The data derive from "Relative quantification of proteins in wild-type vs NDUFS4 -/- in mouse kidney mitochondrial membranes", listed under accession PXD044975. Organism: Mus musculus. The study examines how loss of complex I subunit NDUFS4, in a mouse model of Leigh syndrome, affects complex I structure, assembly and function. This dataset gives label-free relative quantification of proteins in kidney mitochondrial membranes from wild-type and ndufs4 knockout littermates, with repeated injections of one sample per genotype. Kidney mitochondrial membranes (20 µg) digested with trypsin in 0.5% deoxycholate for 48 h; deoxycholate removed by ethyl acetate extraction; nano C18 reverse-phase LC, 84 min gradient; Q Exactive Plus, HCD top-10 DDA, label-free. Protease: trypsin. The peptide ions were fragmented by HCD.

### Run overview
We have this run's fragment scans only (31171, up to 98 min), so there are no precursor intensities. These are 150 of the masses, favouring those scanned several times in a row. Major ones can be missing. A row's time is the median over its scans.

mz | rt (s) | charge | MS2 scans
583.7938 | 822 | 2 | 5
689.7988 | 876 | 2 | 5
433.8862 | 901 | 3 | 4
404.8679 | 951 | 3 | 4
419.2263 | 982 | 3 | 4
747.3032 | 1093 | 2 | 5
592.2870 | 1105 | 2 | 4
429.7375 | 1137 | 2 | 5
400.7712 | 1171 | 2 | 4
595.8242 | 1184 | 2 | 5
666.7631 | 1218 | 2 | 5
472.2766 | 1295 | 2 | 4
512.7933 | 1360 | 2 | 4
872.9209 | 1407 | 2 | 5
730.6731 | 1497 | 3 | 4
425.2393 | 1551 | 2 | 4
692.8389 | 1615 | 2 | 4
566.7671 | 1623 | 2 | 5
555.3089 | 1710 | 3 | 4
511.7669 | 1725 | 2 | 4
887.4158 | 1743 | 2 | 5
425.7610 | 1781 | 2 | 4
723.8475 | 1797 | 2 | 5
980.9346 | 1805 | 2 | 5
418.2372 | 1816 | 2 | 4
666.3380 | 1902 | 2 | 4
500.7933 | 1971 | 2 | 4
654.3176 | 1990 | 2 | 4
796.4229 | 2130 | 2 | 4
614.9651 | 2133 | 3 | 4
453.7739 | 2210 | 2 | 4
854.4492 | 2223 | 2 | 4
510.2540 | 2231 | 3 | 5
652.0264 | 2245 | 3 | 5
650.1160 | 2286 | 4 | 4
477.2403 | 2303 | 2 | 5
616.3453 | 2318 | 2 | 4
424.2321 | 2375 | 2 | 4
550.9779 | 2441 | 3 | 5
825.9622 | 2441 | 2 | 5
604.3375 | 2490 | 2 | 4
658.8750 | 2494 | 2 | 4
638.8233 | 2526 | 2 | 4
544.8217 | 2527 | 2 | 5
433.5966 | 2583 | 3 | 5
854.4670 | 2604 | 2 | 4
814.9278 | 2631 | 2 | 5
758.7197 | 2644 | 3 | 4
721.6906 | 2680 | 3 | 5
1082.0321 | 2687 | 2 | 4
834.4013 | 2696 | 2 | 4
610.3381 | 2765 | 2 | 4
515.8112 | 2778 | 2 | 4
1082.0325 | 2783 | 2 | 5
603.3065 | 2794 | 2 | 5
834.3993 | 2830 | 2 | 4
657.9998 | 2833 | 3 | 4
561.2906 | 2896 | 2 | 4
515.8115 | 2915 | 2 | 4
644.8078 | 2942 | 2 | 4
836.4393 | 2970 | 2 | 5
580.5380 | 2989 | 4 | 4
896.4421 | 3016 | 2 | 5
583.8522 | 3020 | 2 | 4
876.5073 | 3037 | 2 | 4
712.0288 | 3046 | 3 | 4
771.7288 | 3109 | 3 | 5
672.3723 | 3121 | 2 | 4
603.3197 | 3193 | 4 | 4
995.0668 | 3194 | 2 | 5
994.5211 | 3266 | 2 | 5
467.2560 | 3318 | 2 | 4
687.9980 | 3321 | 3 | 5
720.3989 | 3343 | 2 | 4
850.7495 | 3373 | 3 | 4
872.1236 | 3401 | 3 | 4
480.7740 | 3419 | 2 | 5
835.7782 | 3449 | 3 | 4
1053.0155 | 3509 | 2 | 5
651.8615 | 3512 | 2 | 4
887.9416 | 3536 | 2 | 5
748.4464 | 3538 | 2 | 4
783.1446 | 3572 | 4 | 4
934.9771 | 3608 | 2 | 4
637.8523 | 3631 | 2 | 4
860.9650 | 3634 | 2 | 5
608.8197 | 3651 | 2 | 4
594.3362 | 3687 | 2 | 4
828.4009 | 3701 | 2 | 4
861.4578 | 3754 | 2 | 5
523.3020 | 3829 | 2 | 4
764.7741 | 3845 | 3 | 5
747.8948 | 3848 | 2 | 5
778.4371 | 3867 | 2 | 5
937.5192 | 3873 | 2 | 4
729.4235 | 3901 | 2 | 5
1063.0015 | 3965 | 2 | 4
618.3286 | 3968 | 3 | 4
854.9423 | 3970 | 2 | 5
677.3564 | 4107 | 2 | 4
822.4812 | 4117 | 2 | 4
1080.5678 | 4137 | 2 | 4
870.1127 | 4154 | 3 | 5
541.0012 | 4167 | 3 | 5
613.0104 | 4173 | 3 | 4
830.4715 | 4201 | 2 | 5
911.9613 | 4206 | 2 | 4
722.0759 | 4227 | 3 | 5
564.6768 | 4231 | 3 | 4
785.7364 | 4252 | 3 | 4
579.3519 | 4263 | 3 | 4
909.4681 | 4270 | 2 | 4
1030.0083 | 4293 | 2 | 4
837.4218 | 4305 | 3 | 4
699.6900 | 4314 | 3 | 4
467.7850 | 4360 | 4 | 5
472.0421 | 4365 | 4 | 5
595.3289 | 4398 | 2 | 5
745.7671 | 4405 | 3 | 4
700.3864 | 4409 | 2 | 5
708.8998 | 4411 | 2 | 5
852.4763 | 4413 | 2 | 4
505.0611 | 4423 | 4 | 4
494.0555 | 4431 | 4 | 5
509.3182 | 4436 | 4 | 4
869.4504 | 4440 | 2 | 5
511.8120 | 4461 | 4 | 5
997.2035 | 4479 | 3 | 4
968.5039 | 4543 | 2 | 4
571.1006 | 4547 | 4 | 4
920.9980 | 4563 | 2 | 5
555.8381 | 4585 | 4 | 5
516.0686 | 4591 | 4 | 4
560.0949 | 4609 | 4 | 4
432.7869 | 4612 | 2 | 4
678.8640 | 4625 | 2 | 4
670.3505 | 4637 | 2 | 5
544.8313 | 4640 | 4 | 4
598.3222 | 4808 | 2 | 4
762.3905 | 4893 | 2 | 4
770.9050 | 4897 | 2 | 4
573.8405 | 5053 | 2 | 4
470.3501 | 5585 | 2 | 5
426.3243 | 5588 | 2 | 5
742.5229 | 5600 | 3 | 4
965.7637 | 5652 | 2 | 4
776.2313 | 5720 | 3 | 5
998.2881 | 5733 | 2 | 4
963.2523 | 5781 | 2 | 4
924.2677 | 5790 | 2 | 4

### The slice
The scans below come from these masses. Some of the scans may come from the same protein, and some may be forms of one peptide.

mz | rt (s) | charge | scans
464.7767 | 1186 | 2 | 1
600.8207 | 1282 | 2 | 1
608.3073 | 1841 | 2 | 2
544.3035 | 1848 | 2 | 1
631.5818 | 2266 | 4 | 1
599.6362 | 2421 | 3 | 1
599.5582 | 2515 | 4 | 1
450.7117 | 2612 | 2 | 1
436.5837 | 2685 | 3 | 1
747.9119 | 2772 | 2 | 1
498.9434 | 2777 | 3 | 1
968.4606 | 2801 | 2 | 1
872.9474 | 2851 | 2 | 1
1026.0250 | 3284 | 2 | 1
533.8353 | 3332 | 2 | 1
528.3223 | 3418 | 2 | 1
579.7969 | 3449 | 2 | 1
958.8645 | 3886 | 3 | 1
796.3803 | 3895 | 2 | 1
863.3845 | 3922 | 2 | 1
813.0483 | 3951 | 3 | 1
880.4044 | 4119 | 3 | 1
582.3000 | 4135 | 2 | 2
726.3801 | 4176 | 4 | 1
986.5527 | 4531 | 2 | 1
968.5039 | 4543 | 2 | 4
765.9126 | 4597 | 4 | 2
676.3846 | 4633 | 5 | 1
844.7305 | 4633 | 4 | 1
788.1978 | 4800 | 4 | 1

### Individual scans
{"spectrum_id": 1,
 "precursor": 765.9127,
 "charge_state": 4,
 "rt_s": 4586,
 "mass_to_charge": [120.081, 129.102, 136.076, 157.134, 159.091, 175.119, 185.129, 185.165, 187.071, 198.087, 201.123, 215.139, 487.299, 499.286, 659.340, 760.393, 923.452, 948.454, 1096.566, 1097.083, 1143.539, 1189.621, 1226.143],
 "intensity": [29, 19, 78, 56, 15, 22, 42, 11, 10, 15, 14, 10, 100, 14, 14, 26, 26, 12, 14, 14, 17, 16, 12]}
Identified fragments:
| m/z | ion |
|---|---|
| 136.076 | imm. Y |
| 157.134 | a2 |
| 159.091 | imm. W |
| 175.119 | y1 |
| 185.129 | b2 |
| 487.299 | y4 |
| 499.286 | b6 |
| 659.340 | y6 |
| 760.393 | y7 |
| 923.452 | y8 |
| 1096.566 | y19²⁺ |
| 1143.539 | y10 |
| 1189.621 | y20²⁺ |
Peptide candidates:
#1 IASGLGLAWIIGRVLYAYGYYTGDPSKR, probability 0.90
From: Glutathione S-transferase 3, mitochondrial (Mgst3, Q9CPU4)

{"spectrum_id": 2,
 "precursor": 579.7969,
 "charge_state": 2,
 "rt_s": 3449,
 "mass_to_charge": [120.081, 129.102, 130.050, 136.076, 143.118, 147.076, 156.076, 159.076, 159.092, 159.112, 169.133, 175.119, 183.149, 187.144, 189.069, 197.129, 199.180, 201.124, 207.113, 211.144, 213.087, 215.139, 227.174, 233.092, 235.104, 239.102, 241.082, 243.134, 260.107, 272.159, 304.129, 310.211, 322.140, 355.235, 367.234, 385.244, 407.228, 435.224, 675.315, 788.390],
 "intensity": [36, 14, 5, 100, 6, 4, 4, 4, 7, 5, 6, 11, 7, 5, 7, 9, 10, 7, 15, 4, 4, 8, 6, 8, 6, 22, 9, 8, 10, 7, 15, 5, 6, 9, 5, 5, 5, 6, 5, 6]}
Identified fragments:
| m/z | ion |
|---|---|
| 136.076 | imm. Y |
| 233.092 | b2-H2O |
| 239.102 | y2 |
| 260.107 | internal GMA |
| 272.159 | internal SAL |
| 304.129 | b3-H2O |
| 322.140 | b3 |
| 385.244 | internal SALI |
| 407.228 | a4 |
| 435.224 | b4 |
Peptide candidates:
#1 YSALIIGMAYG, probability 0.75
From: ATP synthase F(0) complex subunit e, mitochondrial (Atp5me, Q06185), if the peptide is right

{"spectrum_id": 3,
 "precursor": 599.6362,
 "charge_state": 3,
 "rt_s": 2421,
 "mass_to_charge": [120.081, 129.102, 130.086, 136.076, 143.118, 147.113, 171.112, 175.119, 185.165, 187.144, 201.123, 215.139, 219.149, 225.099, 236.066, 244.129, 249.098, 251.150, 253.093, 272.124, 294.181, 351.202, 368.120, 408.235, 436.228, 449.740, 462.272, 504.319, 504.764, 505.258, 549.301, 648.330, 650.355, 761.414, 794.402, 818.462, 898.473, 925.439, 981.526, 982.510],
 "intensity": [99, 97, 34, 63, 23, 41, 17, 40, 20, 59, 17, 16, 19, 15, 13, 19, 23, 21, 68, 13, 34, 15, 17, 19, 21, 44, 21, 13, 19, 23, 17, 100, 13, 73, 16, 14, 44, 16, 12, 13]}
Identified fragments:
| m/z | ion |
|---|---|
| 120.081 | imm. F |
| 129.102 | y1-H2O |
| 130.086 | y1-NH3 |
| 147.113 | y1 |
| 225.099 | a2 |
| 253.093 | b2 |
| 294.181 | y2 |
| 368.120 | b3 |
| 504.319 | y4 |
Peptide candidates:
#1 DHDFEPLRPGEPIFK, probability 0.90
From: N-acyl-aromatic-L-amino acid amidohydrolase (carboxylate-forming) (Acy3, Q91XE4)

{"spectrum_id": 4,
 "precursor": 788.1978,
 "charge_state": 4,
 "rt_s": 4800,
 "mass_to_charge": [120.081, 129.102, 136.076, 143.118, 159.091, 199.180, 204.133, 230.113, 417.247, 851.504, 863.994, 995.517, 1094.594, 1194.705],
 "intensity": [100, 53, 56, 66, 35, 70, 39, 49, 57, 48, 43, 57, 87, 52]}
Identified fragments:
| m/z | ion |
|---|---|
| 120.081 | imm. F |
| 129.102 | y1-H2O |
| 136.076 | imm. Y |
| 143.118 | a2 |
| 204.133 | y2 |
| 230.113 | internal TGA |
| 417.247 | y4 |
| 851.504 | y8 |
| 863.994 | y17²⁺ |
| 995.517 | b9 |
| 1094.594 | b10 |
| 1194.705 | y11 |
Peptide candidates:
#1 AVLSKEYGFVLLTGAASFVMVLHLAINVGK isolated at M+2, probability 0.60
From: Glutathione S-transferase 3, mitochondrial (Mgst3, Q9CPU4), if the peptide is right

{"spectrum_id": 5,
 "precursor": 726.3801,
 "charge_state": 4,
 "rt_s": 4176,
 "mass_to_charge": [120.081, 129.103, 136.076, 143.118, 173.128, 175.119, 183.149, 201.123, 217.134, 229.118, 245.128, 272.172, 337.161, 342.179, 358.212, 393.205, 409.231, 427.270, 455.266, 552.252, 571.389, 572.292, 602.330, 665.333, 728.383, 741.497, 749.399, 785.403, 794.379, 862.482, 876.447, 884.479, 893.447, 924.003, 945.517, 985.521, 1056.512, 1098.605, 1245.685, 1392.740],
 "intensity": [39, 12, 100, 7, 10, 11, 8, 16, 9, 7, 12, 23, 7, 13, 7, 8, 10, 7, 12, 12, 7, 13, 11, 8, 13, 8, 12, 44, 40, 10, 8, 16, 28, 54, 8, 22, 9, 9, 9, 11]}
Identified fragments:
| m/z | ion |
|---|---|
| 120.081 | imm. F |
| 136.076 | imm. Y |
| 173.128 | internal TV-CO |
| 175.119 | y1 |
| 201.123 | internal TV |
| 217.134 | internal PF-CO |
| 229.118 | internal EV |
| 245.128 | internal PF |
| 272.172 | y2 |
| 337.161 | b3 |
| 342.179 | internal PPF |
| 358.212 | internal PFL |
| 393.205 | y7²⁺ |
| 409.231 | y3 |
| 455.266 | internal PPFL |
| 552.252 | b5 |
| 572.292 | y4 |
| 602.330 | internal PPFLF |
| 665.333 | b6 |
| 728.383 | y6 |
| 749.399 | internal PPFLFF |
| 785.403 | y7 |
| 794.379 | b7 |
| 884.479 | y8 |
| 893.447 | b8 |
| 924.003 | y16²⁺ |
| 985.521 | y9 |
| 1056.512 | b9 |
| 1098.605 | y10 |
| 1392.740 | y12 |
Peptide candidates:
#1 AHQNTLEVYPPFLFFLTVGGVYHPR, probability 0.99
From: Glutathione S-transferase 3, mitochondrial (Mgst3, Q9CPU4)

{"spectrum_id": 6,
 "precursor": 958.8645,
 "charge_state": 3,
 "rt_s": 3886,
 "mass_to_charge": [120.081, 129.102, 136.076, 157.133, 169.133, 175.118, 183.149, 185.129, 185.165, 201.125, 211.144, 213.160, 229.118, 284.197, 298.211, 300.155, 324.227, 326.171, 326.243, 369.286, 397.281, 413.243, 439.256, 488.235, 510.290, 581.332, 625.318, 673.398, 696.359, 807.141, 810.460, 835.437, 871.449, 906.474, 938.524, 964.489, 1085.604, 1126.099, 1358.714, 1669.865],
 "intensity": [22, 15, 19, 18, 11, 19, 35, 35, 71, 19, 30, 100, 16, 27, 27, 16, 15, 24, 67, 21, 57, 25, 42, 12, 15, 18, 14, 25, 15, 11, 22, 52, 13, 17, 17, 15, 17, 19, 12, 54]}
Identified fragments:
| m/z | ion |
|---|---|
| 120.081 | imm. F |
| 157.133 | internal LA-CO |
| 175.118 | y1 |
| 183.149 | internal PL-CO |
| 185.129 | internal LA |
| 185.165 | a2 |
| 201.125 | internal SL |
| 211.144 | internal PL |
| 213.160 | b2 |
| 229.118 | internal ID |
| 284.197 | internal VLA |
| 298.211 | internal LAI |
| 300.155 | internal AID |
| 324.227 | internal PLL |
| 326.171 | internal IDP |
| 326.243 | b3 |
| 369.286 | a4 |
| 397.281 | b4 |
| 413.243 | internal LAID |
| 439.256 | internal IDPL |
| 510.290 | internal PLLDA |
| 581.332 | internal PLLDAA |
| 673.398 | y6 |
| 810.460 | y7 |
| 835.437 | y15²⁺ |
| 906.474 | y17²⁺ |
| 938.524 | y8 |
| 1358.714 | y12 |
| 1669.865 | y15 |
Peptide candidates:
#1 LVLAIDPLLDAAPVDTTAFQHGSLLQR, probability 0.90
From: Pyridine nucleotide-disulfide oxidoreductase domain-containing protein 2 (Pyroxd2, Q3U4I7)

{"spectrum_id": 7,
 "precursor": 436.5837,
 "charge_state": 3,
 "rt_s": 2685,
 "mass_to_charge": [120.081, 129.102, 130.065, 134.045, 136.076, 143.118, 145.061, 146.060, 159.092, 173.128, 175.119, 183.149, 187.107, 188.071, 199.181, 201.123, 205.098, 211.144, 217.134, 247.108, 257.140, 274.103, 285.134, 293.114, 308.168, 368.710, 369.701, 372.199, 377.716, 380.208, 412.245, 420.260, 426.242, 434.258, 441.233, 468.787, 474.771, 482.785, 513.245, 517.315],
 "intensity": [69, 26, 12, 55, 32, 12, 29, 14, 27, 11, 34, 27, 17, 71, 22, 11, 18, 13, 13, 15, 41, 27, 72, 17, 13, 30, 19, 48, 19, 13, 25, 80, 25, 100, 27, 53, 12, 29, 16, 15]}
Identified fragments:
| m/z | ion |
|---|---|
| 120.081 | imm. F |
| 134.045 | y1 |
| 257.140 | a2 |
| 285.134 | b2 |
| 368.710 | b6-H2O²⁺ |
| 377.716 | b6²⁺ |
| 380.208 | b3-H2O |
| 434.258 | b7²⁺ |
| 441.233 | y4 |
| 482.785 | b8²⁺ |
| 513.245 | b4 |
Peptide candidates:
#1 HFIDKLLPPID, probability 0.99
From: Acyl-protein thioesterase 1 (Lypla1, P97823)

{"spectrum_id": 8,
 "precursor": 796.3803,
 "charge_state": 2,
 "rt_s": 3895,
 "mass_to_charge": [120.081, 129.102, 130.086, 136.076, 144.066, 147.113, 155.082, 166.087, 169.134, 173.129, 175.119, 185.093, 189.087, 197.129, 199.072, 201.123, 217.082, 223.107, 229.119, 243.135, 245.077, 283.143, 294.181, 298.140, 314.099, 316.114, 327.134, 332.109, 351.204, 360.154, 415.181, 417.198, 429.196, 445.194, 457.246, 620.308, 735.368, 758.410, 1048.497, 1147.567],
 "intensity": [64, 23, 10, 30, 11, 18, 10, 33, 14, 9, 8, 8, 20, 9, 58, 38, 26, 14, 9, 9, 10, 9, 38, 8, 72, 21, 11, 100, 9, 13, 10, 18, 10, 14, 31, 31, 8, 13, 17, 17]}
Identified fragments:
| m/z | ion |
|---|---|
| 120.081 | imm. F |
| 129.102 | y1-H2O |
| 130.086 | y1-NH3 |
| 136.076 | imm. Y |
| 147.113 | y1 |
| 189.087 | a2 |
| 199.072 | b2-H2O |
| 201.123 | internal DI-CO |
| 217.082 | b2 |
| 229.119 | internal DI |
| 245.077 | internal DE |
| 294.181 | y2 |
| 314.099 | b3-H2O |
| 316.114 | internal DEA |
| 327.134 | internal YY |
| 332.109 | b3 |
| 415.181 | internal VDEA |
| 417.198 | a4 |
| 429.196 | internal DEAI |
| 445.194 | b4 |
| 457.246 | y3 |
| 620.308 | y4 |
| 1048.497 | y8 |
| 1147.567 | y9 |
Peptide candidates:
#1 DTDIVDEAIYYFK, probability 0.99
From: Actin-related protein 2/3 complex subunit 3 (Arpc3, Q9JM76)

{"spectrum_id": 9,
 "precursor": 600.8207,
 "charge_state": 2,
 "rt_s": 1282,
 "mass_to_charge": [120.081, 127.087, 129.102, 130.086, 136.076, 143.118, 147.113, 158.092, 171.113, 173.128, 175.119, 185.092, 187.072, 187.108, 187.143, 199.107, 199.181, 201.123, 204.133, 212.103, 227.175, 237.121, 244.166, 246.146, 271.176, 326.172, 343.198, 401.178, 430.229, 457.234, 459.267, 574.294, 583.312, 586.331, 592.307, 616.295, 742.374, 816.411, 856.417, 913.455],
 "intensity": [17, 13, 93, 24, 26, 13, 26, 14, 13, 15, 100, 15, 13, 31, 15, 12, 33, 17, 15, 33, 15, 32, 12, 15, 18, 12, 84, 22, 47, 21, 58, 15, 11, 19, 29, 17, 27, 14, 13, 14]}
Identified fragments: none
Peptide candidates: no reliable match

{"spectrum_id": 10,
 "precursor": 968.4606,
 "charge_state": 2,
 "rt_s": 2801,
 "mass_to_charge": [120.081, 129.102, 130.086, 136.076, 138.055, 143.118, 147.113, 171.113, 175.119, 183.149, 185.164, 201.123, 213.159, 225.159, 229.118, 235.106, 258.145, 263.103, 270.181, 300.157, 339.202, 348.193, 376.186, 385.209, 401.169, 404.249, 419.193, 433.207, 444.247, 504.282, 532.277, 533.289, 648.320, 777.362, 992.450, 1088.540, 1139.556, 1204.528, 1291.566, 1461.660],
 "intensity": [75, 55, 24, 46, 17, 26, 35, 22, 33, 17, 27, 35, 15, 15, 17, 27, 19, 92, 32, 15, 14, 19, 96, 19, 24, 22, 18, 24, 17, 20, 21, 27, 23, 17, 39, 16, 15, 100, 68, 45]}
Identified fragments:
| m/z | ion |
|---|---|
| 120.081 | imm. F |
| 129.102 | y1-H2O |
| 130.086 | y1-NH3 |
| 143.118 | internal GL-CO |
| 147.113 | y1 |
| 171.113 | internal GL |
| 185.164 | internal IV-CO |
| 201.123 | internal LS |
| 213.159 | internal IV |
| 229.118 | internal DI |
| 235.106 | a2 |
| 258.145 | internal GLS |
| 263.103 | b2 |
| 270.181 | internal IVG |
| 348.193 | a3 |
| 376.186 | b3 |
| 385.209 | internal DIVG |
| 404.249 | y4 |
| 504.282 | a5 |
| 532.277 | b5 |
| 533.289 | y5 |
| 648.320 | y6 |
| 777.362 | y7 |
| 992.450 | y9 |
| 1204.528 | y11 |
| 1291.566 | y12 |
| 1461.660 | y14 |
Peptide candidates:
#1 FDIVGLSPDSQEDESGIK, probability 0.99
From: Acyl-protein thioesterase 1 (Lypla1, P97823)

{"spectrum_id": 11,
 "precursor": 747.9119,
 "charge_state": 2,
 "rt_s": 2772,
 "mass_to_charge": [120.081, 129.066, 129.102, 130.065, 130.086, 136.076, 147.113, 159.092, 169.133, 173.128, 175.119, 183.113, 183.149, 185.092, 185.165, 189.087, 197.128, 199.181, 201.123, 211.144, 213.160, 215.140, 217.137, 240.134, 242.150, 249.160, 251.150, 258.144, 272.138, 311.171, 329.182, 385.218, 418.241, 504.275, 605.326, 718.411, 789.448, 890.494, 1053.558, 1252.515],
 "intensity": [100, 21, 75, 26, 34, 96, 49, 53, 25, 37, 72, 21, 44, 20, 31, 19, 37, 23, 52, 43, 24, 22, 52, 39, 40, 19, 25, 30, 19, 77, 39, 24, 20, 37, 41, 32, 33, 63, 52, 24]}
Identified fragments:
| m/z | ion |
|---|---|
| 129.066 | b2 |
| 129.102 | y1-H2O |
| 130.086 | y1-NH3 |
| 136.076 | imm. Y |
| 147.113 | y1 |
| 173.128 | internal LS-CO |
| 183.113 | internal LS-H2O |
| 197.128 | internal LT-H2O |
| 201.123 | internal LS |
| 215.140 | internal LT |
| 242.150 | b3 |
| 258.144 | y2-NH3 |
| 311.171 | b4-H2O |
| 329.182 | b4 |
| 385.218 | y3-H2O |
| 504.275 | y4 |
| 605.326 | b6 |
| 718.411 | y6 |
| 789.448 | y7 |
| 890.494 | b9 |
| 1053.558 | y9 |
Peptide candidates:
#1 GALSLYTALTTQQK, probability 0.99
From: Acyl-protein thioesterase 1 (Lypla1, P97823)

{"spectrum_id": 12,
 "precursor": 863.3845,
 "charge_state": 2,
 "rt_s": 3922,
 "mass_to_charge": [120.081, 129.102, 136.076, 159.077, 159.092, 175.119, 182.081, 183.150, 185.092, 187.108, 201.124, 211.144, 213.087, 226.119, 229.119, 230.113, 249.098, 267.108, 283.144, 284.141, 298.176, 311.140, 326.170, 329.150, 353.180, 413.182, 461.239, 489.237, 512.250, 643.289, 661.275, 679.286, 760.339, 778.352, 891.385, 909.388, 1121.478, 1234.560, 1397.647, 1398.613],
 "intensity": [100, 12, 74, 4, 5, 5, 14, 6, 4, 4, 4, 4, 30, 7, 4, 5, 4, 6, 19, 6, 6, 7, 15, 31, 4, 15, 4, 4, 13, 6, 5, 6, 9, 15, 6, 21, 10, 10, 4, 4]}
Identified fragments:
| m/z | ion |
|---|---|
| 120.081 | imm. F |
| 136.076 | imm. Y |
| 159.092 | imm. W |
| 182.081 | y1 |
| 185.092 | internal PD-CO |
| 201.124 | internal EV-CO |
| 213.087 | internal PD |
| 229.119 | internal EV |
| 249.098 | b2-H2O |
| 267.108 | b2 |
| 284.141 | internal PW |
| 311.140 | y2-H2O |
| 326.170 | internal PDL |
| 329.150 | y2 |
| 413.182 | internal PWE |
| 489.237 | internal PDLY |
| 512.250 | internal PWEV |
| 643.289 | internal PWEVM |
| 661.275 | b5-H2O |
| 679.286 | b5 |
| 760.339 | b6-H2O |
| 778.352 | b6 |
| 891.385 | b7-H2O |
| 909.388 | b7 |
| 1121.478 | b9 |
| 1234.560 | b10 |
Peptide candidates:
#1 EHPWEVMPDLYFY, probability 0.99
From: Small ribosomal subunit protein uS2 (Rpsa, P14206)

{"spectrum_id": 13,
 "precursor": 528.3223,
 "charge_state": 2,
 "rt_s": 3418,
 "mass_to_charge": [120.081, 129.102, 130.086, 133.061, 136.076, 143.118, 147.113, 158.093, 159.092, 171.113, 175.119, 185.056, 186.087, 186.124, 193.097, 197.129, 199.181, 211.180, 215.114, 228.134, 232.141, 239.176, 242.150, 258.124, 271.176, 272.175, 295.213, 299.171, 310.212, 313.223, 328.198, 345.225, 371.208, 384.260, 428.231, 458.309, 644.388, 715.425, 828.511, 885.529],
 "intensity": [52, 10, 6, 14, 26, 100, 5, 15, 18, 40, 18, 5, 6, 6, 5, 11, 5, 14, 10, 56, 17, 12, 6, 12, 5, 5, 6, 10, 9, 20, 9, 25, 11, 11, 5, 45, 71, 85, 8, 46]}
Identified fragments:
| m/z | ion |
|---|---|
| 143.118 | a2 |
| 158.093 | y1-NH3 |
| 159.092 | imm. W |
| 171.113 | b2 |
| 175.119 | y1 |
| 215.114 | y2-NH3 |
| 228.134 | b3 |
| 232.141 | y2 |
| 242.150 | internal GLA |
| 258.124 | internal AW |
| 328.198 | y3-NH3 |
| 345.225 | y3 |
| 371.208 | internal LAW |
| 428.231 | internal GLAW |
| 458.309 | y4 |
| 644.388 | y5 |
| 715.425 | y6 |
| 828.511 | y7 |
| 885.529 | y8 |
Peptide candidates:
#1 GLGLAWIIGR, probability 0.99
From: Glutathione S-transferase 3, mitochondrial (Mgst3, Q9CPU4)

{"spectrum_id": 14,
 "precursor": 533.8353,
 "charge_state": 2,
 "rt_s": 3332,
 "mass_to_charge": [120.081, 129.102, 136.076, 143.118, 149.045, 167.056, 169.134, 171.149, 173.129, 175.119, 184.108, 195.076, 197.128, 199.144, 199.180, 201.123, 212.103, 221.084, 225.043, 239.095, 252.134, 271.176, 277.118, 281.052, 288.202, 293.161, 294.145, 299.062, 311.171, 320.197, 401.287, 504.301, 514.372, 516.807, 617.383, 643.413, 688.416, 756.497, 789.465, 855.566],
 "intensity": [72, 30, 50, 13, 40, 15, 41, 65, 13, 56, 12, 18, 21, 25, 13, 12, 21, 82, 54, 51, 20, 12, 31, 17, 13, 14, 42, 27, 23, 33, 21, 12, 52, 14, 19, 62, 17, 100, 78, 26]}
Identified fragments:
| m/z | ion |
|---|---|
| 175.119 | y1 |
| 184.108 | a2 |
| 195.076 | b2-NH3 |
| 212.103 | b2 |
| 271.176 | y2-NH3 |
| 288.202 | y2 |
| 293.161 | b3-H2O |
| 294.145 | b3-NH3 |
| 311.171 | b3 |
| 401.287 | y3 |
| 514.372 | y4 |
| 643.413 | y5 |
| 756.497 | y6 |
| 855.566 | y7 |
Peptide candidates:
#1 NPVLELLLR, probability 0.99
From: Phenylalanine--tRNA ligase alpha subunit (Farsa, Q8C0C7)

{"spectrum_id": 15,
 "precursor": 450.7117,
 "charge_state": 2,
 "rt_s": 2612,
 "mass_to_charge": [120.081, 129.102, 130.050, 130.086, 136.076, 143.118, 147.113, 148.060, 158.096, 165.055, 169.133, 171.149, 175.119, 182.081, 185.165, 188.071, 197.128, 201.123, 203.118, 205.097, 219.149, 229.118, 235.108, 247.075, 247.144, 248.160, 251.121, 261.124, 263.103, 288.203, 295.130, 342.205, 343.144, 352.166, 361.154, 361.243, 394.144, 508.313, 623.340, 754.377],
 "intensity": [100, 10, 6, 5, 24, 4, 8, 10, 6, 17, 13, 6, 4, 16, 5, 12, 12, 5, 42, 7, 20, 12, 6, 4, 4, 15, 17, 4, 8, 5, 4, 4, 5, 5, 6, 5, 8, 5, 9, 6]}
Identified fragments:
| m/z | ion |
|---|---|
| 136.076 | imm. Y |
| 182.081 | y1 |
| 201.123 | a2 |
| 229.118 | b2 |
Peptide candidates:
#1 VEYPVMY, probability 0.30
From: Glutathione S-transferase 3, mitochondrial (Mgst3, Q9CPU4), if the peptide is right

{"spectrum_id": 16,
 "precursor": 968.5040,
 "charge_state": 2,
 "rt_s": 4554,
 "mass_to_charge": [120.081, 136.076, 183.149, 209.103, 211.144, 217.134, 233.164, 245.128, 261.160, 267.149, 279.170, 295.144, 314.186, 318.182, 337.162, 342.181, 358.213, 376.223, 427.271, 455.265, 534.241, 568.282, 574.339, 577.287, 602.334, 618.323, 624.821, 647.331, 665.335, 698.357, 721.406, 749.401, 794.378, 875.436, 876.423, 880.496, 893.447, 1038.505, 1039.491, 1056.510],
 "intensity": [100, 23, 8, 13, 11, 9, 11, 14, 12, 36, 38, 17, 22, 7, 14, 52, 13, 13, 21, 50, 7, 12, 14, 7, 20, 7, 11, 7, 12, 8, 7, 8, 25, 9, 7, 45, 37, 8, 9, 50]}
Against scan 5, the neutral mass is about 966.50 Da lighter. Shared peaks include that scan's b3, b6, b7, b8 and b9.
Identified fragments:
| m/z | ion |
|---|---|
| 120.081 | imm. F |
| 136.076 | imm. Y |
| 209.103 | b2 |
| 217.134 | internal PF-CO |
| 245.128 | internal PF |
| 261.160 | y2-H2O |
| 267.149 | internal FF-CO |
| 279.170 | y2 |
| 295.144 | internal FF |
| 337.162 | b3 |
| 342.181 | internal PPF |
| 358.213 | internal PFL |
| 455.265 | internal PPFL |
| 534.241 | b5-H2O |
| 568.282 | b10-H2O²⁺ |
| 577.287 | b10²⁺ |
| 602.334 | internal PPFLF |
| 647.331 | b6-H2O |
| 665.335 | b6 |
| 749.401 | internal PPFLFF |
| 794.378 | b7 |
| 875.436 | b8-H2O |
| 876.423 | b8-NH3 |
| 880.496 | y7 |
| 893.447 | b8 |
| 1038.505 | b9-H2O |
| 1039.491 | b9-NH3 |
| 1056.510 | b9 |
Peptide candidates:
#1 AHQNTLEVYPPFLFFL, probability 0.99
From: Glutathione S-transferase 3, mitochondrial (Mgst3, Q9CPU4)

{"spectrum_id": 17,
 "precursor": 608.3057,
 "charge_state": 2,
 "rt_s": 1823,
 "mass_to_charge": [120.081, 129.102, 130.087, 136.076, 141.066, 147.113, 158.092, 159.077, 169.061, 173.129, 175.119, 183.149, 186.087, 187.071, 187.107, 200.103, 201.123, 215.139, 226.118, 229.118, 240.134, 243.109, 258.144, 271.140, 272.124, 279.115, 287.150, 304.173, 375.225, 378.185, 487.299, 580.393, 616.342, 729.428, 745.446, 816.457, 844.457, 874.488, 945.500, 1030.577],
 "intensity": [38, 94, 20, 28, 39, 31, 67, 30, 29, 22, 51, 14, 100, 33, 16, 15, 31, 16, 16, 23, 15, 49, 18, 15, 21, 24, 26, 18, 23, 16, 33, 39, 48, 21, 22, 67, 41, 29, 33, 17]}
Identified fragments:
| m/z | ion |
|---|---|
| 129.102 | y1-H2O |
| 130.087 | y1-NH3 |
| 147.113 | y1 |
| 159.077 | a2 |
| 169.061 | b2-H2O |
| 187.071 | b2 |
| 844.457 | y7 |
Peptide candidates:
#1 GEGQPIDIQMK, probability 0.70
From: Filamin-B (Flnb, Q80X90), if the peptide is right

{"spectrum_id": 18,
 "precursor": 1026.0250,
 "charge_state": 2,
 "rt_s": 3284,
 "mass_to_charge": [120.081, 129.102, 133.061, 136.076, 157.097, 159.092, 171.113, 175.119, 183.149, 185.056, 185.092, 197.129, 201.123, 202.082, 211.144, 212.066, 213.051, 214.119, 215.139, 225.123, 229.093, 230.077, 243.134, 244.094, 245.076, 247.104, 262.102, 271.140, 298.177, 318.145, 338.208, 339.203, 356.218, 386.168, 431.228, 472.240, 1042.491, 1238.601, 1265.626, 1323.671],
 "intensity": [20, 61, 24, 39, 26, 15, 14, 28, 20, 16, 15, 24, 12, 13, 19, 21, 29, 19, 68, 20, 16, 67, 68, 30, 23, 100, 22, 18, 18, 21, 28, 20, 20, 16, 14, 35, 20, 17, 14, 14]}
Identified fragments:
| m/z | ion |
|---|---|
| 120.081 | imm. F |
| 129.102 | internal GV-CO |
| 133.061 | y1 |
| 157.097 | internal GV |
| 171.113 | internal IG |
| 185.092 | internal PS |
| 197.129 | internal PV |
| 201.123 | internal SI |
| 214.119 | internal VN |
| 215.139 | a2 |
| 225.123 | b2-H2O |
| 229.093 | y2-H2O |
| 230.077 | y2-NH3 |
| 243.134 | b2 |
| 245.076 | internal ED |
| 247.104 | y2 |
| 271.140 | internal GVN |
| 298.177 | internal PSI |
| 338.208 | b3-H2O |
| 356.218 | b3 |
| 386.168 | y4-NH3 |
| 1042.491 | b9 |
| 1238.601 | b11 |
Peptide candidates:
#1 ELLASEDFHPVPSIIGVNN, probability 0.90
From: Acylcarnitine hydrolase (Ces2c, Q91WG0)

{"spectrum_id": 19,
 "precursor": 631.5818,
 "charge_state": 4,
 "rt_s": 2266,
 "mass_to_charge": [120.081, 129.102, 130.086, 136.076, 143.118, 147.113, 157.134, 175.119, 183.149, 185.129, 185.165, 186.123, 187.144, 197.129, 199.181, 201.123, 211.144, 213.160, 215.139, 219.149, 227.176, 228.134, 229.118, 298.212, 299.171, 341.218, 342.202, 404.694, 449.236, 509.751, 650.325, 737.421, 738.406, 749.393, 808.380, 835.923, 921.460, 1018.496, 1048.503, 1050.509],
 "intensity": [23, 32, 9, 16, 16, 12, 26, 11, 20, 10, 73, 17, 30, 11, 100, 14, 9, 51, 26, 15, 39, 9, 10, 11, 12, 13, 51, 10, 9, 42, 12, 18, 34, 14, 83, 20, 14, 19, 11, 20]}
Identified fragments:
| m/z | ion |
|---|---|
| 120.081 | imm. F |
| 129.102 | y1-H2O |
| 130.086 | y1-NH3 |
| 147.113 | y1 |
| 199.181 | a2 |
| 227.176 | b2 |
| 298.212 | b3 |
| 299.171 | internal AIN |
| 835.923 | y14²⁺ |
| 1048.503 | y18-NH3²⁺ |
Peptide candidates:
#1 IIAINVNDPEAEKFHDIDDVKK, probability 0.60
From: Inorganic pyrophosphatase 2, mitochondrial (Ppa2, Q91VM9), if the peptide is right

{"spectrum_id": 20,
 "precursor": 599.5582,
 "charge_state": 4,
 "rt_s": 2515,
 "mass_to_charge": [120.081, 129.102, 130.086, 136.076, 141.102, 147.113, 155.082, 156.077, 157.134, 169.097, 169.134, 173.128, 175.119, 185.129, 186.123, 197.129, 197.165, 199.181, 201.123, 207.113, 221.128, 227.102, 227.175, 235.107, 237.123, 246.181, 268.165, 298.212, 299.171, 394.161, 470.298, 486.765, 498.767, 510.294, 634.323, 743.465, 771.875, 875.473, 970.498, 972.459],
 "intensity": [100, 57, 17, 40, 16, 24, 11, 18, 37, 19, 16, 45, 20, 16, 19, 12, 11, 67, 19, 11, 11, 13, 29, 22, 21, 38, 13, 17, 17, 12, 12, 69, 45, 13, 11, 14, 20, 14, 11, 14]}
Identified fragments:
| m/z | ion |
|---|---|
| 120.081 | imm. F |
| 129.102 | y1-H2O |
| 130.086 | y1-NH3 |
| 147.113 | y1 |
| 199.181 | a2 |
| 227.175 | b2 |
| 246.181 | y2 |
| 298.212 | b3 |
| 299.171 | internal AIN |
| 771.875 | y13²⁺ |
Peptide candidates:
#1 IIAINVNDPEAEKFHDIDDVK, probability 0.90
From: Inorganic pyrophosphatase 2, mitochondrial (Ppa2, Q91VM9)

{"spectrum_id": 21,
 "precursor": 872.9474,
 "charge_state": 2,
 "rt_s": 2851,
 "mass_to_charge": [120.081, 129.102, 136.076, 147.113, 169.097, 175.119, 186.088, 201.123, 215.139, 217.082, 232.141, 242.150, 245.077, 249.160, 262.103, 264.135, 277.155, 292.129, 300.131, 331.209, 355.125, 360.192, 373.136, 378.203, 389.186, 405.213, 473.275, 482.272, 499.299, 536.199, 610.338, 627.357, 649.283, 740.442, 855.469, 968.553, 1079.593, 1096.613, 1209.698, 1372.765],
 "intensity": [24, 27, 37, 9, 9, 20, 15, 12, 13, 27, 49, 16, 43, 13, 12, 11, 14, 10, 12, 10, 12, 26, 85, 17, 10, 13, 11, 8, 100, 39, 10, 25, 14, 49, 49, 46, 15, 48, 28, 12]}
Identified fragments:
| m/z | ion |
|---|---|
| 136.076 | imm. Y |
| 169.097 | internal PA |
| 175.119 | y1 |
| 217.082 | a2 |
| 232.141 | y2 |
| 242.150 | internal LQ |
| 245.077 | b2 |
| 249.160 | internal YL-CO |
| 264.135 | internal QY-CO |
| 277.155 | internal YL |
| 292.129 | internal QY |
| 331.209 | y3 |
| 355.125 | b3-H2O |
| 373.136 | b3 |
| 405.213 | internal QYL |
| 482.272 | y5-NH3 |
| 499.299 | y5 |
| 536.199 | b4 |
| 627.357 | y6 |
| 649.283 | b5 |
| 740.442 | y7 |
| 855.469 | y8 |
| 968.553 | y9 |
| 1079.593 | y10-NH3 |
| 1096.613 | y10 |
| 1209.698 | y11 |
| 1372.765 | y12 |
Peptide candidates:
#1 DEQYLQLDIQPAVGR, probability 0.99
From: Acylcarnitine hydrolase (Ces2c, Q91WG0)

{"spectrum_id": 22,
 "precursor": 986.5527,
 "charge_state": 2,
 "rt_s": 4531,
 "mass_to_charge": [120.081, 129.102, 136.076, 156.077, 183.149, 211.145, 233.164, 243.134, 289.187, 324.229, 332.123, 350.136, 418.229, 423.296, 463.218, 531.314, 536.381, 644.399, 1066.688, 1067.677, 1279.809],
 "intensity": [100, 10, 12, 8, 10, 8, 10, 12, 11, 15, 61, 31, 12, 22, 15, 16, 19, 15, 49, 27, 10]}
Identified fragments:
| m/z | ion |
|---|---|
| 120.081 | imm. F |
| 129.102 | y1-H2O |
| 183.149 | internal PL-CO |
| 211.145 | internal PL |
| 243.134 | internal LE |
| 289.187 | y3 |
| 324.229 | internal PLL |
| 332.123 | b3-H2O |
| 350.136 | b3 |
| 418.229 | y4 |
| 423.296 | internal VPLL |
| 463.218 | b4 |
| 531.314 | y5 |
| 536.381 | internal PLLVL |
| 644.399 | y6 |
| 1066.688 | y10 |
| 1279.809 | y12 |
Peptide candidates:
#1 DSFLETNVPLLVLIEAAK, probability 0.90
From: Catenin alpha-1 (Ctnna1, P26231) (or a close relative)

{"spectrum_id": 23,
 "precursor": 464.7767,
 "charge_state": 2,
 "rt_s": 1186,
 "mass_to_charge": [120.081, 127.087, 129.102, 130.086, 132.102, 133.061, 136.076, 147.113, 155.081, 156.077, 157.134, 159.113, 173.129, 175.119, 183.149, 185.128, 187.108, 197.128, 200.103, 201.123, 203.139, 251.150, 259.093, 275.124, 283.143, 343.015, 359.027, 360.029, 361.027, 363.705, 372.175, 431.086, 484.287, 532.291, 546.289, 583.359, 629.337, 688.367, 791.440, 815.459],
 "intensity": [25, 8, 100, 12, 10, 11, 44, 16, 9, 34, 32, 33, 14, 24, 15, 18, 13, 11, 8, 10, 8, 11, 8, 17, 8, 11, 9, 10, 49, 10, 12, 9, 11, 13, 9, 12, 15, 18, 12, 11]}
Identified fragments:
| m/z | ion |
|---|---|
| 129.102 | y1-H2O |
| 130.086 | y1-NH3 |
| 147.113 | y1 |
| 157.134 | a2 |
| 185.128 | b2 |
| 363.705 | y7-H2O²⁺ |
| 815.459 | y8 |
Peptide candidates:
#1 LAQPATLSK, probability 0.55
From: Vitamin K-dependent protein C (Proc, P33587), if the peptide is right

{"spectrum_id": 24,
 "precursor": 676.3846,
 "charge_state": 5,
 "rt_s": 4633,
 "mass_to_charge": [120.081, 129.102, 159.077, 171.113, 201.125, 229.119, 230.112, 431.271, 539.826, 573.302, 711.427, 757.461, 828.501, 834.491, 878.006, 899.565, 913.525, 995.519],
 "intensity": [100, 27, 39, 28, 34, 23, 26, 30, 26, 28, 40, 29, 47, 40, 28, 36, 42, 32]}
Identified fragments:
| m/z | ion |
|---|---|
| 120.081 | imm. F |
| 159.077 | internal TG |
| 171.113 | b2 |
| 201.125 | internal LS |
| 230.112 | internal TGA |
| 431.271 | y4 |
| 539.826 | y10²⁺ |
| 711.427 | y13²⁺ |
| 757.461 | y7 |
| 828.501 | y8 |
| 834.491 | y15²⁺ |
| 878.006 | y16²⁺ |
| 913.525 | y17²⁺ |
| 995.519 | b9 |
Peptide candidates:
#1 AVLSKEYGFVLLTGAASFVMVLHLAINVGKAR isolated at M+3, probability 0.90
From: Glutathione S-transferase 3, mitochondrial (Mgst3, Q9CPU4)

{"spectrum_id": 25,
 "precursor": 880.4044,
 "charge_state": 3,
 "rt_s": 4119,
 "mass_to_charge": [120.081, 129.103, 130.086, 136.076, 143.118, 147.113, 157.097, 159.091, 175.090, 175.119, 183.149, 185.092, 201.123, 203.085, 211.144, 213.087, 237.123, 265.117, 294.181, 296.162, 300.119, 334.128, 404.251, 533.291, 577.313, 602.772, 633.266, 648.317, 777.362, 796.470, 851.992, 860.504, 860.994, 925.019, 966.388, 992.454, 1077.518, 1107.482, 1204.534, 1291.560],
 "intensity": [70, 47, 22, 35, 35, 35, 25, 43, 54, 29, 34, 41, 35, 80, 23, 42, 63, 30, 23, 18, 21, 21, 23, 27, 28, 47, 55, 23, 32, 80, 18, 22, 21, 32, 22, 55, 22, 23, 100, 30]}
Compared with scan 10, the neutral mass is about 703.28 Da heavier. Recurring here: scan 10's y1, y4, y5, y6, y7, y9, y11 and y12. Moved by the same mass: scan 10's b2 to 966.388 (b8 here).
Identified fragments:
| m/z | ion |
|---|---|
| 120.081 | imm. F |
| 129.103 | y1-H2O |
| 130.086 | y1-NH3 |
| 147.113 | y1 |
| 157.097 | internal VG |
| 159.091 | imm. W |
| 175.090 | a2 |
| 185.092 | internal PS |
| 201.123 | internal LS |
| 203.085 | b2 |
| 213.087 | internal PD |
| 300.119 | internal SPD |
| 334.128 | b3 |
| 404.251 | y4 |
| 533.291 | y5 |
| 602.772 | y11²⁺ |
| 633.266 | internal PSWFD |
| 648.317 | y6 |
| 777.362 | y7 |
| 966.388 | b8 |
| 992.454 | y9 |
| 1107.482 | y10 |
| 1204.534 | y11 |
| 1291.560 | y12 |
Peptide candidates:
#1 MAMPSWFDIVGLSPDSQEDESGIK, probability 0.99
From: Acyl-protein thioesterase 1 (Lypla1, P97823)

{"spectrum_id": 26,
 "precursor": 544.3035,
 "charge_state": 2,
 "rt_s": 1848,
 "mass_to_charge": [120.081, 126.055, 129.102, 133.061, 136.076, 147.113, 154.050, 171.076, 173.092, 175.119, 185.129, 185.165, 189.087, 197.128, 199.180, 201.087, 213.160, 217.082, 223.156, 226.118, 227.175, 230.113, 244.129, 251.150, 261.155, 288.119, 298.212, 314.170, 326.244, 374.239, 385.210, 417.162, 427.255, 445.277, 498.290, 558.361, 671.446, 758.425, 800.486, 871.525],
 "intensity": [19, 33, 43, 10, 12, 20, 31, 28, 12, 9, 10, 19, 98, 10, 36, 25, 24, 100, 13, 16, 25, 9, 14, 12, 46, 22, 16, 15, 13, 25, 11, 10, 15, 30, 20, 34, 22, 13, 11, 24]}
Identified fragments:
| m/z | ion |
|---|---|
| 129.102 | y1-H2O |
| 147.113 | y1 |
| 173.092 | internal EA-CO |
| 185.129 | internal LA |
| 189.087 | a2 |
| 199.180 | internal IL-CO |
| 201.087 | internal EA |
| 217.082 | b2 |
| 227.175 | internal IL |
| 244.129 | y2-NH3 |
| 261.155 | y2 |
| 288.119 | b3 |
| 298.212 | internal ILA |
| 314.170 | internal AEI |
| 374.239 | y3 |
| 417.162 | b4 |
| 427.255 | internal AEIL |
| 445.277 | y4 |
| 558.361 | y5 |
| 671.446 | y6 |
| 800.486 | y7 |
| 871.525 | y8 |
Peptide candidates:
#1 SEAEILAINK, probability 0.99
From: Acylcarnitine hydrolase (Ces2c, Q91WG0)

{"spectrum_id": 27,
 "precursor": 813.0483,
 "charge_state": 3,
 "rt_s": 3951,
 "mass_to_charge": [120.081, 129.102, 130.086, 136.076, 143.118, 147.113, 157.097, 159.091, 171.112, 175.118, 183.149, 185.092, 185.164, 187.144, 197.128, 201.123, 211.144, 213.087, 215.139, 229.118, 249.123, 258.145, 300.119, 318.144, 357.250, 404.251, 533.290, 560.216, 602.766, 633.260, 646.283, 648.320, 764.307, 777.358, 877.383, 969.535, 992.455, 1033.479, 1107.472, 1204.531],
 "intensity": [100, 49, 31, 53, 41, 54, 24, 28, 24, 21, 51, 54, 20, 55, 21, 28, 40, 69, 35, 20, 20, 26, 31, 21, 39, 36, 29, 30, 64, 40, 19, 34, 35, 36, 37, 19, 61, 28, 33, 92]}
Against scan 25, the neutral mass is about 202.07 Da lighter. Recurring here: scan 25's y4, y5, y6, y7, y9, y10, y11 and y11²⁺. Moved by the same mass: that scan's b8 to 764.307 (b6 here).
Identified fragments:
| m/z | ion |
|---|---|
| 120.081 | imm. F |
| 129.102 | y1-H2O |
| 130.086 | y1-NH3 |
| 143.118 | internal GL-CO |
| 147.113 | y1 |
| 157.097 | internal VG |
| 159.091 | imm. W |
| 171.112 | internal GL |
| 185.092 | internal PS |
| 201.123 | internal LS |
| 213.087 | internal PD |
| 229.118 | internal DI |
| 258.145 | y5-H2O²⁺ |
| 300.119 | internal SPD |
| 404.251 | y4 |
| 533.290 | y5 |
| 602.766 | y11²⁺ |
| 646.283 | y12²⁺ |
| 648.320 | y6 |
| 764.307 | b6 |
| 777.358 | y7 |
| 877.383 | b7 |
| 992.455 | y9 |
| 1033.479 | b9 |
| 1107.472 | y10 |
| 1204.531 | y11 |
Peptide candidates:
#1 MPSWFDIVGLSPDSQEDESGIK, probability 0.99
From: Acyl-protein thioesterase 1 (Lypla1, P97823)

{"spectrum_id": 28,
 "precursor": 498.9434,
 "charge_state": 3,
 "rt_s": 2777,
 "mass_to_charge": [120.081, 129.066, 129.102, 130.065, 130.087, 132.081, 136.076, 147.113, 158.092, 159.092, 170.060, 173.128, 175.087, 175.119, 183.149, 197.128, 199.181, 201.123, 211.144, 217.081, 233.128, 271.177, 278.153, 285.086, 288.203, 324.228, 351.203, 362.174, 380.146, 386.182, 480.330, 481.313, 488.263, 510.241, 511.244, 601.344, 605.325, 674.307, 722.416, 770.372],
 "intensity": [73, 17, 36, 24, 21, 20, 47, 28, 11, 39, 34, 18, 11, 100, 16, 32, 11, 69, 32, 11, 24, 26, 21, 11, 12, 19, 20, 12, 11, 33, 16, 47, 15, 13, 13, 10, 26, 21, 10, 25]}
The same neutral mass as scan 11, at another charge and at about the same time. The peaks in common include that scan's b2, b6 and y1.
Identified fragments:
| m/z | ion |
|---|---|
| 129.066 | b2 |
| 129.102 | y1-H2O |
| 130.087 | y1-NH3 |
| 136.076 | imm. Y |
| 147.113 | y1 |
| 605.325 | b6 |
Peptide candidates:
#1 GALSLYTALTTQQK, probability 0.55
From: Acyl-protein thioesterase 1 (Lypla1, P97823), if the peptide is right

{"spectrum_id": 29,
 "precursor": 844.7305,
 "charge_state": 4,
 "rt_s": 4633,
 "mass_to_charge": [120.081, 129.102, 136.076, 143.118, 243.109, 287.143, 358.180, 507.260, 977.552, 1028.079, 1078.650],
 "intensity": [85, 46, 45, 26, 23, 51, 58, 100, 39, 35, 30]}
Identified fragments:
| m/z | ion |
|---|---|
| 120.081 | imm. F |
| 136.076 | imm. Y |
| 143.118 | a2 |
| 977.552 | b19²⁺ |
| 1028.079 | y20²⁺ |
| 1078.650 | y10 |
Peptide candidates:
#1 AVLSKEYGFVLLTGAASFVMVLHLAINVGKAR isolated at M+1, probability 0.60
From: Glutathione S-transferase 3, mitochondrial (Mgst3, Q9CPU4), if the peptide is right

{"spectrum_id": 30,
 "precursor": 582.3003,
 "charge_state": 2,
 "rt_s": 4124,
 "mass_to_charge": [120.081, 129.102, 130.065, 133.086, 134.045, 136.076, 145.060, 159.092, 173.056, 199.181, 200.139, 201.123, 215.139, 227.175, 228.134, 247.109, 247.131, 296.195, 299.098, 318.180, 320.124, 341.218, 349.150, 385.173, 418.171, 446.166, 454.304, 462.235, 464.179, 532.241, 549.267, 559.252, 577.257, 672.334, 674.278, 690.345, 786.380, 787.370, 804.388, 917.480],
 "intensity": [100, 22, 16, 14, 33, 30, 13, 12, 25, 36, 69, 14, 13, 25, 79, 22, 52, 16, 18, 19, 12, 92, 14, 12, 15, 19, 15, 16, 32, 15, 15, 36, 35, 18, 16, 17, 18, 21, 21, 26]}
Identified fragments:
| m/z | ion |
|---|---|
| 120.081 | imm. F |
| 134.045 | y1 |
| 145.060 | a2 |
| 173.056 | b2 |
| 199.181 | internal LI-CO |
| 200.139 | internal IN-CO |
| 227.175 | internal LI |
| 228.134 | internal IN |
| 247.131 | y2 |
| 299.098 | b4-H2O |
| 318.180 | internal GFL |
| 341.218 | internal LIN |
| 349.150 | internal GSGF |
| 446.166 | b5-H2O |
| 454.304 | internal LINL |
| 464.179 | b5 |
| 549.267 | a6 |
| 559.252 | b6-H2O |
| 577.257 | b6 |
| 672.334 | b7-H2O |
| 690.345 | b7 |
| 786.380 | b8-H2O |
| 787.370 | b8-NH3 |
| 804.388 | b8 |
| 917.480 | b9 |
Peptide candidates:
#1 DGSGFLINLID, probability 0.99
From: Elongation factor 2 (Eef2, P58252)

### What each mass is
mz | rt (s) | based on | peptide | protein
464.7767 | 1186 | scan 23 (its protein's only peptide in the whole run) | LAQPATLSK (uncertain) | Proc, if the peptide is right (rests on one peptide)
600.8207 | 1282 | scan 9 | not assigned | -
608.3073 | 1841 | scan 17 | GEGQPIDIQMK (uncertain) | Flnb, if the peptide is right
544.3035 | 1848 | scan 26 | SEAEILAINK | Ces2c
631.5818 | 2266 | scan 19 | IIAINVNDPEAEKFHDIDDVKK (uncertain) | Ppa2, if the peptide is right
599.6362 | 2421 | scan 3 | DHDFEPLRPGEPIFK | Acy3
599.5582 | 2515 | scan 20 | IIAINVNDPEAEKFHDIDDVK | Ppa2
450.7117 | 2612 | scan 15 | VEYPVMY (only a guess) | Mgst3, if the peptide is right
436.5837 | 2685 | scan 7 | HFIDKLLPPID | Lypla1
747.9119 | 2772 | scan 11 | GALSLYTALTTQQK | Lypla1
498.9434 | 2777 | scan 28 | GALSLYTALTTQQK (uncertain) | Lypla1, if the peptide is right
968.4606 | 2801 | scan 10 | FDIVGLSPDSQEDESGIK | Lypla1
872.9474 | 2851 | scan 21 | DEQYLQLDIQPAVGR | Ces2c
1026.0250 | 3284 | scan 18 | ELLASEDFHPVPSIIGVNN | Ces2c
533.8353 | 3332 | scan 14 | NPVLELLLR | Farsa
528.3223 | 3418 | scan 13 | GLGLAWIIGR | Mgst3
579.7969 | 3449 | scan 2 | YSALIIGMAYG (uncertain) | Atp5me, if the peptide is right
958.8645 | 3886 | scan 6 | LVLAIDPLLDAAPVDTTAFQHGSLLQR | Pyroxd2
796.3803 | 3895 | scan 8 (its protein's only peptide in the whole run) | DTDIVDEAIYYFK | Arpc3 (rests on one peptide)
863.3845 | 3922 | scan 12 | EHPWEVMPDLYFY | Rpsa
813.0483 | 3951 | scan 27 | MPSWFDIVGLSPDSQEDESGIK | Lypla1
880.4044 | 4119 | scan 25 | MAMPSWFDIVGLSPDSQEDESGIK | Lypla1
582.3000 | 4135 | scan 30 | DGSGFLINLID | Eef2
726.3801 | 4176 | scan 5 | AHQNTLEVYPPFLFFLTVGGVYHPR | Mgst3
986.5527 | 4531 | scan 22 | DSFLETNVPLLVLIEAAK | Ctnna1 (or a close relative)
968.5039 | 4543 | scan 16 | AHQNTLEVYPPFLFFL | Mgst3
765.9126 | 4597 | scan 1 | IASGLGLAWIIGRVLYAYGYYTGDPSKR | Mgst3
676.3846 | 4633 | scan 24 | AVLSKEYGFVLLTGAASFVMVLHLAINVGKAR isolated at M+3 | Mgst3
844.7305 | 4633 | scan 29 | AVLSKEYGFVLLTGAASFVMVLHLAINVGKAR isolated at M+1 (uncertain) | Mgst3, if the peptide is right
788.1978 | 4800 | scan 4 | AVLSKEYGFVLLTGAASFVMVLHLAINVGK isolated at M+2 (uncertain) | Mgst3, if the peptide is right

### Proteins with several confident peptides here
- Scans 1, 5, 13, 16 and 24: 5 peptides of Glutathione S-transferase 3, mitochondrial (Mgst3, Q9CPU4). These scans cover residues 2-33 and 60-112 of its 153 residues. Scans 4, 15 and 29 may belong here too.
- Scans 7, 10, 11, 25 and 27: 5 peptides of Acyl-protein thioesterase 1 (Lypla1, P97823). These scans cover residues 67-90, 122-135 and 220-230 of its 230 residues. Scan 28 may belong here too.
- Scans 18, 21 and 26: 3 peptides of Acylcarnitine hydrolase (Ces2c, Q91WG0). These scans cover residues 298-307, 327-345 and 516-530 of its 561 residues.